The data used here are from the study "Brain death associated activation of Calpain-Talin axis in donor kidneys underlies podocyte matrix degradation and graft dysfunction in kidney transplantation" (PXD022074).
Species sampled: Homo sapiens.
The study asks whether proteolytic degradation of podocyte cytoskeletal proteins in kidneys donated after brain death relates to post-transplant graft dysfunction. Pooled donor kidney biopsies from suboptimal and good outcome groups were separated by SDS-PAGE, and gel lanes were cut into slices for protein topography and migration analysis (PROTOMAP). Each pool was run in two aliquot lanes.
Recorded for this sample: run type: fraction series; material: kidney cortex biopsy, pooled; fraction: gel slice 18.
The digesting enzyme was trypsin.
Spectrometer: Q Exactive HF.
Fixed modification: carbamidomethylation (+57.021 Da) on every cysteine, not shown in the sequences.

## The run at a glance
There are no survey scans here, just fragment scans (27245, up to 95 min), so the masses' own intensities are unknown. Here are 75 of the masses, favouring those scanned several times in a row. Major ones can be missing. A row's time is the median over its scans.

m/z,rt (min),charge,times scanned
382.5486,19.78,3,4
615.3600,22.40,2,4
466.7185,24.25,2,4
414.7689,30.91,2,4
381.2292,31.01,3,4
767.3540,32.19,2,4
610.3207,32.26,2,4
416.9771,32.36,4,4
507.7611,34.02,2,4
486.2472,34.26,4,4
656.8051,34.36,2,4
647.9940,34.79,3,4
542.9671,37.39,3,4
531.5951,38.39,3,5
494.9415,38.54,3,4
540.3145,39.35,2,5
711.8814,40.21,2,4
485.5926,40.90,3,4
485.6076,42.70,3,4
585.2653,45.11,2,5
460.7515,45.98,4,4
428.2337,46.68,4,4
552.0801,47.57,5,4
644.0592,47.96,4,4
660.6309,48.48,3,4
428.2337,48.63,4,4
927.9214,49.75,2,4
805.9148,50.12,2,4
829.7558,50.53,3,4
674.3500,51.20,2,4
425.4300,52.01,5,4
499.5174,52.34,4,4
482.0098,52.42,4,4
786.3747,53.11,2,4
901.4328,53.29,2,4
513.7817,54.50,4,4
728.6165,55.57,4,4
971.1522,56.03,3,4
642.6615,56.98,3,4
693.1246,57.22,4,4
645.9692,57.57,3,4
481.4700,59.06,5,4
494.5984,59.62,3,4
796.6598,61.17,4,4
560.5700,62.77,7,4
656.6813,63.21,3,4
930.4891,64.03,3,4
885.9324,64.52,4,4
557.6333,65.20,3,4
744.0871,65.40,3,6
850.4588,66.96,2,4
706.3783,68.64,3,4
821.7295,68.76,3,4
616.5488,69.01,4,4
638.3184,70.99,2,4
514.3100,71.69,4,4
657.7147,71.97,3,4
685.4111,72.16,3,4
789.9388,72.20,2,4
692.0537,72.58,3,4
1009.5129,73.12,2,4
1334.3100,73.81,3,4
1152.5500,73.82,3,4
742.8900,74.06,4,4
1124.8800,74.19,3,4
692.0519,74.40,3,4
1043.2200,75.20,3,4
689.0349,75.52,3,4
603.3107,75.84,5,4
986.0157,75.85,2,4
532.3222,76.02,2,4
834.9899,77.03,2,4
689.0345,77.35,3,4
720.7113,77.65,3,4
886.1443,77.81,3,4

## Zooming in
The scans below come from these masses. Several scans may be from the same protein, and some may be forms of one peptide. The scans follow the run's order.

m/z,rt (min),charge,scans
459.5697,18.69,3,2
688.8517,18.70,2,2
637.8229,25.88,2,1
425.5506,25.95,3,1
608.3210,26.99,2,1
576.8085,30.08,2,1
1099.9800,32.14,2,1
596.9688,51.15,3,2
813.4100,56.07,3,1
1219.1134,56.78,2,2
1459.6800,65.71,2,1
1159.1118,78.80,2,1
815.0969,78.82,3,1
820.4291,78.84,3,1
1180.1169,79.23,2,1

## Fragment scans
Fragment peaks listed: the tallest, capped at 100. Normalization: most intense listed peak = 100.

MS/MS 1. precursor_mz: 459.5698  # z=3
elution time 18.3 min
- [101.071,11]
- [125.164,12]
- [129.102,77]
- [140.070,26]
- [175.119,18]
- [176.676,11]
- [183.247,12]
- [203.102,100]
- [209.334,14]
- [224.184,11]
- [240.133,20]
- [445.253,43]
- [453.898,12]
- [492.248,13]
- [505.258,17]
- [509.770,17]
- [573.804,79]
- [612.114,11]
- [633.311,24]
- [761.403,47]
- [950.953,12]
First choice: TEGAEKKQQMAR
Confidence: 99%
Competing matches: n/a
Fragment annotation: y1 +R (175.119), y4 +QMA (505.258), y5 +Q (633.311), y6 +K (761.403), y7^2 +K (445.253), y8^2 +E (509.770), y10^2 +GA (573.804), b9-NH3^2 (492.248), a2 (203.102), parent-NH3^3 (453.898), imm Q (101.071)

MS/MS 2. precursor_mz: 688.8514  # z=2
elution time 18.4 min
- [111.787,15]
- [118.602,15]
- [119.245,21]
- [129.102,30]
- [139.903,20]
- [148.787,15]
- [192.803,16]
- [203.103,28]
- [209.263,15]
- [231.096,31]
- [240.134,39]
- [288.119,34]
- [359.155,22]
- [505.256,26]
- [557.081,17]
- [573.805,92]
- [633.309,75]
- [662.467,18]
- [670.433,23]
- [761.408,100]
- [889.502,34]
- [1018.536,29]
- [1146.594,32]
The same neutral mass as scan 1, in a different charge state and at about the same time. Shared peaks include that scan's y4, y5, y6 and y10^2.
First choice: TEGAEKKQQMAR
Confidence: 99%
Competing matches: n/a
Fragment annotation: y4 (505.256), y5 +Q (633.309), y6 +K (761.408), y7 +K (889.502), y8 +E (1018.536), y10 +GA (1146.594), y10^2 (573.805), b2 +TE (231.096), b3 +G (288.119), b4 +A (359.155), a2 (203.103)

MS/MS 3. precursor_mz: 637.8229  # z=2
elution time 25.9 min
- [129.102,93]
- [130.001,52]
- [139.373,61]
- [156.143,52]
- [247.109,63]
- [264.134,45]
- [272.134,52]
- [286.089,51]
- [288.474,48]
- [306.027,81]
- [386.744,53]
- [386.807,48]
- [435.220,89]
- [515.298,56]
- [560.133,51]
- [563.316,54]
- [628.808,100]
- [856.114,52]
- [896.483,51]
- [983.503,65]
First choice: QYSGYLKGSGSK
Confidence: 90%
Competing matches: n/a
Fragment annotation: y5 (435.220), y6 +K (563.316), y9 +GYL (896.483), y10 +S (983.503), y1-H2O (129.102), a2 (264.134), parent-H2O^2 (628.808)

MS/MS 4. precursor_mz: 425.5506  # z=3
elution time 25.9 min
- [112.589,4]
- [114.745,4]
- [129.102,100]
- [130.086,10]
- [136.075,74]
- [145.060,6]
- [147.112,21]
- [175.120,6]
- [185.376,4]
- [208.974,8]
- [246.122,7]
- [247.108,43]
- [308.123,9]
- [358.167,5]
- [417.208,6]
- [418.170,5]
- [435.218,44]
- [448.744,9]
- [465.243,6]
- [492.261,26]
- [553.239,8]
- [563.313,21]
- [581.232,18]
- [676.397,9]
First choice: QYSGYLKGSGSK
Confidence: 99%
Competing matches: n/a
Fragment annotation: y1 +K (147.112), y5 (435.218), y6 +K (563.313), y7 +L (676.397), y9^2 +GY (448.744), y10^2 +S (492.261), y1-H2O (129.102), y1-NH3 (130.086), y5-H2O (417.208), b4-H2O (418.170), b5-H2O (581.232), int. SG (145.060), int. YSG (308.123), imm Y (136.075)

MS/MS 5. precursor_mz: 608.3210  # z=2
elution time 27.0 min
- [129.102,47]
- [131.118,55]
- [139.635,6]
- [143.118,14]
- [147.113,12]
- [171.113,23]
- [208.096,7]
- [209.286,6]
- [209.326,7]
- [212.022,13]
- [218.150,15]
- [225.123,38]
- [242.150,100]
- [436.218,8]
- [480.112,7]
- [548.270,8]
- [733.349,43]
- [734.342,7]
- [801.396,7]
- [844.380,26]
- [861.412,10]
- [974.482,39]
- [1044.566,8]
First choice: LQIQGQTNDAK
Confidence: 99%
Competing matches: n/a
Fragment annotation: y1 +K (147.113), y2 +A (218.150), y5 +TND (548.270), y7 +GQ (733.349), y8 +Q (861.412), y9 +I (974.482), b2 +LQ (242.150), y1-H2O (129.102), y8-NH3 (844.380), b2-NH3 (225.123)

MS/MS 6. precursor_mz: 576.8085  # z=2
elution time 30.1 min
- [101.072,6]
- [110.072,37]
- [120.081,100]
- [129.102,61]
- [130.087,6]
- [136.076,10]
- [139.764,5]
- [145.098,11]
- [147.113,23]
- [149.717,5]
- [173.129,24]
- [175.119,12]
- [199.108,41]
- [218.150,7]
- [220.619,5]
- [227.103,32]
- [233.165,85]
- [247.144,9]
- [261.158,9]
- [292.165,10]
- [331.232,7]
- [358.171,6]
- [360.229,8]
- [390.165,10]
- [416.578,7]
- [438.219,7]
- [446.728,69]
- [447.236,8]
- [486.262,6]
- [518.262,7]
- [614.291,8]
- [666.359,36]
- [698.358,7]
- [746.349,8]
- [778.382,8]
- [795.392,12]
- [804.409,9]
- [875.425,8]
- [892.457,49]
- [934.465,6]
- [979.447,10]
First choice: LFPEYKNNK
Confidence: 98%
Competing matches: n/a
Fragment annotation: y1 +K (147.113), y5 (666.359), y6 +E (795.392), b2 +LF (261.158), b7 (892.457), b7^2 (446.728), y1-H2O (129.102), y1-NH3 (130.087), y3-NH3 (358.171), y4-NH3 (486.262), y6-NH3 (778.382), b7-NH3 (875.425), b7-NH3^2 (438.219), a2 (233.165), int. PE-CO (199.108), int. PE (227.103), int. YK (292.165), int. PEY (390.165), int. PEYK (518.262), int. PEYKNN (746.349), imm F (120.081), imm Y (136.076)

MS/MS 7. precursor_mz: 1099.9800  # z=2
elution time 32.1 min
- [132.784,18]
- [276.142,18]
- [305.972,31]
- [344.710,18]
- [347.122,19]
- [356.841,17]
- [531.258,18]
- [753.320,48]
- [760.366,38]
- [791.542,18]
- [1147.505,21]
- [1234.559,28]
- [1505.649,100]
First choice: AYSGSDLPSSSSGGAN(+0.98)GTAGGGGGAR
Confidence: 60%
Competing matches: n/a
Fragment annotation: y7 (531.258), y10 +GTA (760.366), y15 (1147.505), y16 +S (1234.559), y19 +PSS (1505.649), y19^2 (753.320)

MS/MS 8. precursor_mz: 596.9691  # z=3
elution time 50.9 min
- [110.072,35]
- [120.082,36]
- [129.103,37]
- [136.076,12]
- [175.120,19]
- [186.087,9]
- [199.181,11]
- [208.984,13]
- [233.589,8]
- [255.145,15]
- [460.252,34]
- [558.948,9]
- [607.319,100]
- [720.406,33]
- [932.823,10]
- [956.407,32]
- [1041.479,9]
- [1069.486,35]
First choice: LSHPEDYGGLIFTSPR
Confidence: 90%
Competing matches: n/a
Fragment annotation: y1 +R (175.120), y4 +TSP (460.252), y5 +F (607.319), y6 +I (720.406), b9 (956.407), b10 +L (1069.486), y2-NH3 (255.145), imm H (110.072), imm F (120.082), imm Y (136.076)

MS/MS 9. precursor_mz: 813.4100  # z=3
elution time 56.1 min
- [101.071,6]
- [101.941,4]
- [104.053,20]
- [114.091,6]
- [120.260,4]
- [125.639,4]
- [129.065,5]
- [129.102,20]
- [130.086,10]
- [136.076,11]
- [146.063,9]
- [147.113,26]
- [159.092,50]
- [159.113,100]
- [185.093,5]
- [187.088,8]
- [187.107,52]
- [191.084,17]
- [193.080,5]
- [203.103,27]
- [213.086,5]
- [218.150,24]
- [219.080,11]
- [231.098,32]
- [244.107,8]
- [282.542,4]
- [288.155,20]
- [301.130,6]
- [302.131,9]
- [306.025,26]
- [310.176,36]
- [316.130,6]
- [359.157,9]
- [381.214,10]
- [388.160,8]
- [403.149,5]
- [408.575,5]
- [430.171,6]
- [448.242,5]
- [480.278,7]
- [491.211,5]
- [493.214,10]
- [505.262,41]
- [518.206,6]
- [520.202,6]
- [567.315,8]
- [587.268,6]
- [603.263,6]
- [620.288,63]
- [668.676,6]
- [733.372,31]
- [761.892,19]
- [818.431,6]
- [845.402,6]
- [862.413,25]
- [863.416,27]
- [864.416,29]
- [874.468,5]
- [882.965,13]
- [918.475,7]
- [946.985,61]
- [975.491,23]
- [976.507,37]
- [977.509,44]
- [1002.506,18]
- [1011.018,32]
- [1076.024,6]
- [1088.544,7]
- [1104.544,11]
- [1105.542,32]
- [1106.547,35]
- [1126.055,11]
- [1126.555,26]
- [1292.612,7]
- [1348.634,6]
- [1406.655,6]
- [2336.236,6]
First choice: SVTEQGAELSNEERNLLSVAYK selected as M+1
Confidence: 50%
Competing matches: SVTEQ(+0.98)GAELSNEERNLLSVAYK (20%)
Fragment annotation for the first candidate: y1 +K (147.113), y2 +Y (310.176), y3 +A (381.214), y4 +V (480.278), y5 +S (567.315), y13^2 (761.892), y14^2 +L (818.431), y15^2 +E (882.965), y16^2 +A (918.475), y17^2 +G (946.985), y18^2 +Q (1011.018), y20^2 +TE (1126.055), b2 +SV (187.107), b3 +T (288.155), y1-H2O (129.102), y1-NH3 (130.086), y18-NH3^2 (1002.506), a2 (159.113), int. TEQ (359.157), imm Q (101.071), imm Y (136.076), y20^2+i (1126.555)

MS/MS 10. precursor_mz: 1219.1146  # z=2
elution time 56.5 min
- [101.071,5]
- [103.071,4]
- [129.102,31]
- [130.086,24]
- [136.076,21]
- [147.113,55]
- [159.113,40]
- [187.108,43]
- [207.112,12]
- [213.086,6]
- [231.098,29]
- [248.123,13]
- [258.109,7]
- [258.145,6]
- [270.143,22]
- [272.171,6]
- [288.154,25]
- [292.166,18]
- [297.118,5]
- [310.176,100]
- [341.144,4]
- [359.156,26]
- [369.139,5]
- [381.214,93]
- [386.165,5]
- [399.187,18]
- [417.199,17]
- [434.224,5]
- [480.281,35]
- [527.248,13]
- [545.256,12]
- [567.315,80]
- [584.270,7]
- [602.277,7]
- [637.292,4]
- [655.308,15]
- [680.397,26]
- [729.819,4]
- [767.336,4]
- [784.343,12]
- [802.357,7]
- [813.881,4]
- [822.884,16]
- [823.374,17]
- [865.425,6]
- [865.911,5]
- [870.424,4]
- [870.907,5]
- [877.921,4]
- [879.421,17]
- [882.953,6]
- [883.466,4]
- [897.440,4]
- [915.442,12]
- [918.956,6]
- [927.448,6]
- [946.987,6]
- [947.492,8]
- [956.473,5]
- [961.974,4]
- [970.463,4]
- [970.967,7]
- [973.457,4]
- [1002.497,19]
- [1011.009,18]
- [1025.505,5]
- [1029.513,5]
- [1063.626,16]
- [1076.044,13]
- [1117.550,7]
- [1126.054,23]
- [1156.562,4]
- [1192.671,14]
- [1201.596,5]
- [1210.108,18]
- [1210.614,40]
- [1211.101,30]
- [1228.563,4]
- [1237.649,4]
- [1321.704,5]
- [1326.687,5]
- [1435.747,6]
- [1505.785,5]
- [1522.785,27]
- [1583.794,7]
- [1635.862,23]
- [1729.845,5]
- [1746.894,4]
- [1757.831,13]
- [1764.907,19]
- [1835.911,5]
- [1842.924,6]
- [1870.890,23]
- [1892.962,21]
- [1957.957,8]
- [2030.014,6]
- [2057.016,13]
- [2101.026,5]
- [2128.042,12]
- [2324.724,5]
First choice: SVTEQGAELSNEERNLLSVAYK
Confidence: 99%
Competing matches: n/a
Fragment annotation: y1 +K (147.113), y2 +Y (310.176), y3 +A (381.214), y4 +V (480.281), y5 +S (567.315), y6 +L (680.397), y9 +RNL (1063.626), y10 +E (1192.671), y11 +E (1321.704), y12 +N (1435.747), y13 +S (1522.785), y14 +L (1635.862), y15 +E (1764.907), y15^2 (882.953), y17 +GA (1892.962), y17^2 (946.987), y18^2 +Q (1011.009), y20^2 +TE (1126.054), b2 +SV (187.108), b3 +T (288.154), b4 +E (417.199), b5 +Q (545.256), b6 +G (602.277), b8 +AE (802.357), b9 +L (915.442), b15^2 (822.884), b16 +L (1757.831), b16^2 (879.421), b17 +L (1870.890), b18 +S (1957.957), b19 +V (2057.016), b20 +A (2128.042), y1-H2O (129.102), y1-NH3 (130.086), y2-H2O (292.166), y15-H2O (1746.894), y18-NH3^2 (1002.497), y20-NH3^2 (1117.550), b3-H2O (270.143), b4-H2O (399.187), b5-H2O (527.248), b6-H2O (584.270), b7-H2O (655.308), b8-H2O (784.343), b9-H2O (897.440), b15-H2O^2 (813.881), b16-H2O^2 (870.424), b16-NH3^2 (870.907), b17-NH3^2 (927.448), b18-H2O^2 (970.463), b18-NH3^2 (970.967), a2 (159.113), a17 (1842.924), parent-H2O^2 (1210.108), parent-NH3^2 (1210.614), int. TE-H2O (213.086), int. TE (231.098), int. EQ (258.109), int. SVA (258.145), int. TEQ-H2O (341.144), int. TEQ (359.156), int. EQGA (386.165), imm Q (101.071), imm Y (136.076), y17^2+i (947.492)

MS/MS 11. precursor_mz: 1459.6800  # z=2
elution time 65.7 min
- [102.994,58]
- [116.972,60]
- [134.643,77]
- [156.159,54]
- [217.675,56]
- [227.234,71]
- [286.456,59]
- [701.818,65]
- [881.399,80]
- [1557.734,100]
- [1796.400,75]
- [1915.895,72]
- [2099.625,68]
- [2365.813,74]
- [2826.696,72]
First choice: MQAQSNTIQGGMIGNFMNIYQQEGTR selected as M+1
Confidence: 55%
Competing matches: n/a
Fragment annotation: y7 (881.399), y13 (1557.734), y17 (1915.895)

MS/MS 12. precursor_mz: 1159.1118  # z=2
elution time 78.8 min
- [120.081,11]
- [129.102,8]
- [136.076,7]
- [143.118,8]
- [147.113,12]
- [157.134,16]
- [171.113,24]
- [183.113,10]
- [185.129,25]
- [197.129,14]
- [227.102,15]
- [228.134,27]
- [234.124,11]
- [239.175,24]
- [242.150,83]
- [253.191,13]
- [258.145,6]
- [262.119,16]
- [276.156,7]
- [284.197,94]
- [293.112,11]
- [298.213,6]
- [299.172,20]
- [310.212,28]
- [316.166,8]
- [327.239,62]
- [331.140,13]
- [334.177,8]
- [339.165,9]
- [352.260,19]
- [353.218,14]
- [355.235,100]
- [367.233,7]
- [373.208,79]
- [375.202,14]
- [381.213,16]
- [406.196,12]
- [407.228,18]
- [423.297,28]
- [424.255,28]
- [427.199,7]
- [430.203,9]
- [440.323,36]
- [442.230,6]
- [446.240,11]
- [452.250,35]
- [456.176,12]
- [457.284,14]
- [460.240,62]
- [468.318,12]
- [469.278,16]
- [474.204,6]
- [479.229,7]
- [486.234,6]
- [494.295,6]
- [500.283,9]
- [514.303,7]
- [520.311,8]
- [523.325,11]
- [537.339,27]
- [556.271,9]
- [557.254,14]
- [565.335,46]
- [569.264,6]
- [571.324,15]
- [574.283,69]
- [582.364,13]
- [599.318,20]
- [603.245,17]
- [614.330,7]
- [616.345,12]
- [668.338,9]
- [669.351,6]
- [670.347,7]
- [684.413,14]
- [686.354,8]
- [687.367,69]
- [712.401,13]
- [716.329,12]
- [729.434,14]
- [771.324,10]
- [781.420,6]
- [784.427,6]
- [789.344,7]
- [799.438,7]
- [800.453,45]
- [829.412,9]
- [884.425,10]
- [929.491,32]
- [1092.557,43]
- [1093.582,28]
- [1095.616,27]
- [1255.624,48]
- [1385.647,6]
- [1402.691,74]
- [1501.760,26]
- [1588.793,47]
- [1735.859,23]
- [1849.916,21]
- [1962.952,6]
First choice: LGLALNFSVFYYEILNSPEK
Confidence: 99%
Competing matches: n/a
Fragment annotation: y1 +K (147.113), y2 +E (276.156), y3 +P (373.208), y4 +S (460.240), y5 +N (574.283), y6 +L (687.367), y7 +I (800.453), y8 +E (929.491), y9 +Y (1092.557), y10 +Y (1255.624), y11 +F (1402.691), y12 +V (1501.760), y13 +S (1588.793), y14 +F (1735.859), y15 +N (1849.916), b2 +LG (171.113), b3 +L (284.197), b4 +A (355.235), b5 +L (468.318), b6 +N (582.364), b7 +F (729.434), y1-H2O (129.102), y2-H2O (258.145), y4-H2O (442.230), y5-H2O (556.271), y5-NH3 (557.254), y6-H2O (669.351), y6-NH3 (670.347), b6-NH3 (565.335), b7-NH3 (712.401), b8-NH3 (799.438), a2 (143.118), a4 (327.239), a5 (440.323), int. LA-CO (157.134), int. LA (185.129), int. PE (227.102), int. LN (228.134), int. NF-CO (234.124), int. GLA (242.150), int. NF (262.119), int. YE (293.112), int. LAL (298.213), int. ALN (299.172), int. FSV-H2O (316.166), int. FSV (334.177), int. LNF (375.202), int. YEI (406.196), int. ALNF (446.240), int. YYE (456.176), int. FYY (474.204), int. YYEI (569.264), int. FYYE (603.245), imm F (120.081), imm Y (136.076)

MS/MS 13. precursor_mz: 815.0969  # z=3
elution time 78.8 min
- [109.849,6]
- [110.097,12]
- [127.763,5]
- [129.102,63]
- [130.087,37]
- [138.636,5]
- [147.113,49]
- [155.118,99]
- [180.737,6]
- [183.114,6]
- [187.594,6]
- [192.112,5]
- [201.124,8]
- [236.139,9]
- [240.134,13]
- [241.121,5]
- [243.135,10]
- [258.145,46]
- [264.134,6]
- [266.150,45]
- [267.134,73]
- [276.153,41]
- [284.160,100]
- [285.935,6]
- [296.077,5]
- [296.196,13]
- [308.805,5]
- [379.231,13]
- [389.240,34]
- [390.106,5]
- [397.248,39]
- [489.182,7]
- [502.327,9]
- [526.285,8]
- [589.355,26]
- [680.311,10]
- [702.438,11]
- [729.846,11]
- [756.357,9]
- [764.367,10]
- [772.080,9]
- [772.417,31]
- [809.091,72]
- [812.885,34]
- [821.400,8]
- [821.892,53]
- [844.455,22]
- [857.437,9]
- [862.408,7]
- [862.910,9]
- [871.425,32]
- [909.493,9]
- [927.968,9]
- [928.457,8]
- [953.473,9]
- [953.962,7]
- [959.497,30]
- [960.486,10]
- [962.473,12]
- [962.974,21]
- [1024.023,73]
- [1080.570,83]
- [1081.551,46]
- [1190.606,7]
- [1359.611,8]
First choice: (+26.02)-EKIETELRDICNDVLSLLEK
Confidence: 90%
Competing matches: n/a
Fragment annotation: y1 +K (147.113), y2 +E (276.153), y3 +L (389.240), y4 +L (502.327), y5 +S (589.355), y6 +L (702.438), y10 (1190.606), y14^2 (844.455), y16^2 +TE (959.497), y17^2 +E (1024.023), y18^2 +I (1080.570), b2 +(+26.02)-EK (284.160), b3 +I (397.248), b4 +E (526.285), b12^2 (764.367), b13^2 +D (821.892), b14^2 +V (871.425), b15^2 +L (927.968), y1-H2O (129.102), y1-NH3 (130.087), y2-H2O (258.145), b2-H2O (266.150), b2-NH3 (267.134), b3-H2O (379.231), b13-H2O^2 (812.885), b14-H2O^2 (862.408), b14-NH3^2 (862.910), b16-H2O^2 (962.473), b16-NH3^2 (962.974), parent-H2O^3 (809.091), int. LS-H2O (183.114), int. LS (201.124), int. IE (243.135), int. CND (390.106)

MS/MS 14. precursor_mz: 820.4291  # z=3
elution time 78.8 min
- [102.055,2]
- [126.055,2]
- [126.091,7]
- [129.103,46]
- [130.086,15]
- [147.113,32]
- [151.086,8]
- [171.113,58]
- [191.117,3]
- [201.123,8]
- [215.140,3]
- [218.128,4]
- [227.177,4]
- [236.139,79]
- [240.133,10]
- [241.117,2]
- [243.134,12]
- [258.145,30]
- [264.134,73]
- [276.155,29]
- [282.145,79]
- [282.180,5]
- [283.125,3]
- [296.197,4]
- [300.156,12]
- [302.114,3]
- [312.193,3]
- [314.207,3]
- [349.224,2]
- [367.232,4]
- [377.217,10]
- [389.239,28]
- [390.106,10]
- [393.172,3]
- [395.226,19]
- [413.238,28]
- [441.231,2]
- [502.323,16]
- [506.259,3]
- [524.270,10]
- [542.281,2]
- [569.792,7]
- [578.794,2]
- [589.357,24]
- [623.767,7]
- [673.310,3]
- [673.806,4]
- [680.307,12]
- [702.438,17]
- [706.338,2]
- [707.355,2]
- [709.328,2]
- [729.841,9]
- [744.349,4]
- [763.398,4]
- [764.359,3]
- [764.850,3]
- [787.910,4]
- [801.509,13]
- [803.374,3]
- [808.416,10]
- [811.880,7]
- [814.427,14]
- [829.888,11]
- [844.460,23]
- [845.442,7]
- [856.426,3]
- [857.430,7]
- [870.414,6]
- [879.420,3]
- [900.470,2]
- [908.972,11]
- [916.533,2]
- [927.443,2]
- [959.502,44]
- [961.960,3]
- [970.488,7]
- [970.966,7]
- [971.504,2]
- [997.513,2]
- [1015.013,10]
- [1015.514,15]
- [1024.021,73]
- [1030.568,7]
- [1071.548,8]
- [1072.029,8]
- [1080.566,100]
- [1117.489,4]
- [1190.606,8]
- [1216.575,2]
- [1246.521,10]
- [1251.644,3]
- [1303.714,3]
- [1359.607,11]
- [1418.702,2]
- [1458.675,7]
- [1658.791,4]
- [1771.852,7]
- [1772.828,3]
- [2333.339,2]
Relative to scan 13, this peptide measures about 16.00 Da heavier. The peaks in common include that scan's y4, y5, y6, y10, y14^2, y16^2, y17^2 and y18^2. Shifted by that mass, divided by the ion's charge: that scan's b2 to 300.156, b3 to 413.238, b4 to 542.281, b13^2 to 829.888, b14^2 to 879.420.
First choice: (+42.01)-EKIETELRDICNDVLSLLEK
Confidence: 80%
Competing matches: n/a
Fragment annotation: y1 +K (147.113), y2 +E (276.155), y3 +L (389.239), y4 +L (502.323), y5 +S (589.357), y6 +L (702.438), y7 +V (801.509), y8 +D (916.533), y9 +N (1030.568), y10 +C (1190.606), y12 +DI (1418.702), y13^2 +R (787.910), y14^2 +L (844.460), y15^2 +E (908.972), y16^2 +T (959.502), y17^2 +E (1024.021), y18^2 +I (1080.566), b2 +(+42.01)-EK (300.156), b3 +I (413.238), b4 +E (542.281), b9^2 (578.794), b13^2 (829.888), b14^2 +V (879.420), y1-H2O (129.103), y1-NH3 (130.086), y2-H2O (258.145), y15-NH3^2 (900.470), y17-H2O^2 (1015.013), y17-NH3^2 (1015.514), y18-H2O^2 (1071.548), b2-H2O (282.145), b2-NH3 (283.125), b3-H2O (395.226), b4-H2O (524.270), b9-H2O^2 (569.792), b10-H2O (1251.644), b14-H2O^2 (870.414), b15-NH3^2 (927.443), b16-NH3^2 (970.966), parent-H2O^3 (814.427), int. LS (201.123), int. IE-CO (215.140), int. LL (227.177), int. IE (243.134), int. LSL-H2O (296.197), int. LSL (314.207), int. CND (390.106), imm E (102.055)

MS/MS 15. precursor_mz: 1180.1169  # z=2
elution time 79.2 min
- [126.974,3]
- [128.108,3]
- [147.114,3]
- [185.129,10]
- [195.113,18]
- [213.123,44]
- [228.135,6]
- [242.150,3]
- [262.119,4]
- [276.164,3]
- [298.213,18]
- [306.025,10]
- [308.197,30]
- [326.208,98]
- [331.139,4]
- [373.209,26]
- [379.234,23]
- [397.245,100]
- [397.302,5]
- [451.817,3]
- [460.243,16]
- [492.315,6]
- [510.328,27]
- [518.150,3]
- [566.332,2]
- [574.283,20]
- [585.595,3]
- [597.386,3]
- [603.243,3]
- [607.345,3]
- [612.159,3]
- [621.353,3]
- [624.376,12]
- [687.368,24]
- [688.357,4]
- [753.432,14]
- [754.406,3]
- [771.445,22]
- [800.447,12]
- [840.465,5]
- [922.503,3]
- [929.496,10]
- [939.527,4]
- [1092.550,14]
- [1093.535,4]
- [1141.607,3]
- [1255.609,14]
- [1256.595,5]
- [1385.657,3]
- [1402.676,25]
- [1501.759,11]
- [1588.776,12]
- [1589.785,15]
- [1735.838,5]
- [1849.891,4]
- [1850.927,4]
Relative to scan 12, this peptide measures about 42.01 Da heavier. The peaks in common include scan 12's y8, y9, y10, y11, y12, y13, y14 and y15. Shifted by that mass: that scan's b2 to 213.123, b3 to 326.208, b4 to 397.245, b5 to 510.328, b6 to 624.376.
First choice: (+42.01)-LGLALNFSVFYYEILNSPEK
Confidence: 75%
Competing matches: n/a
Fragment annotation: y1 +K (147.114), y3 +PE (373.209), y4 +S (460.243), y5 +N (574.283), y6 +L (687.368), y7 +I (800.447), y8 +E (929.496), y9 +Y (1092.550), y10 +Y (1255.609), y11 +F (1402.676), y12 +V (1501.759), y13 +S (1588.776), y14 +F (1735.838), y15 +N (1849.891), b2 +(+42.01)-LG (213.123), b3 +L (326.208), b4 +A (397.245), b5 +L (510.328), b6 +N (624.376), b7 +F (771.445), y11-NH3 (1385.657), b2-H2O (195.113), b3-H2O (308.197), b4-H2O (379.234), b5-H2O (492.315), b6-NH3 (607.345), b7-H2O (753.432), b7-NH3 (754.406), b8-H2O (840.465), b9-H2O (939.527), a1 (128.108), a2 (185.129), a3 (298.213), int. LN (228.135), int. GLA (242.150), int. NF (262.119), int. FYYE (603.243), y13+i (1589.785)

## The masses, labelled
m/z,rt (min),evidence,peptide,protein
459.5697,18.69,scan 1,TEGAEKKQQMAR,YWHAZ
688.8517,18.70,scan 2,TEGAEKKQQMAR,YWHAZ
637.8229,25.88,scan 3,QYSGYLKGSGSK,CTSA
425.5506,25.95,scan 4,QYSGYLKGSGSK,CTSA
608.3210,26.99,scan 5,LQIQGQTNDAK,SLC25A30
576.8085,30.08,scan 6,LFPEYKNNK,CTSA
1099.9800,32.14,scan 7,AYSGSDLPSSSSGGAN(+0.98)GTAGGGGGAR (uncertain),"ZNRF2, if the peptide is right"
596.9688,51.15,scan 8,LSHPEDYGGLIFTSPR,Mgu
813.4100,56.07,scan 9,SVTEQGAELSNEERNLLSVAYK selected as M+1 (uncertain),"YWHAZ, if the peptide is right"
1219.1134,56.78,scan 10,SVTEQGAELSNEERNLLSVAYK,YWHAZ
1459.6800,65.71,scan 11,MQAQSNTIQGGMIGNFMNIYQQEGTR selected as M+1 (uncertain),"SLC25A30, if the peptide is right"
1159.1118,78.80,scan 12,LGLALNFSVFYYEILNSPEK,YWHAZ (or a close relative)
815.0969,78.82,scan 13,(+26.02)-EKIETELRDICNDVLSLLEK,YWHAZ
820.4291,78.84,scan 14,(+42.01)-EKIETELRDICNDVLSLLEK (uncertain),"YWHAZ, if the peptide is right"
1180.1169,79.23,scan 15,(+42.01)-LGLALNFSVFYYEILNSPEK (uncertain),"YWHAZ (or a close relative), if the peptide is right"

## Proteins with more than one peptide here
- Scans 1, 2, 10, 12 and 13: 4 peptides of 14-3-3 protein zeta/delta (YWHAZ, P63104). These scans cover residues 28-49, 69-80, 84-103 and 168-187 of its 245 residues. 1 of the peptides could also come from a close relative. Scans 9, 14 and 15 may belong here too.
- Scans 3, 4 and 6: 2 peptides of Lysosomal protective protein (CTSA, P10619). These scans cover residues 49-60 and 163-171 of its 480 residues.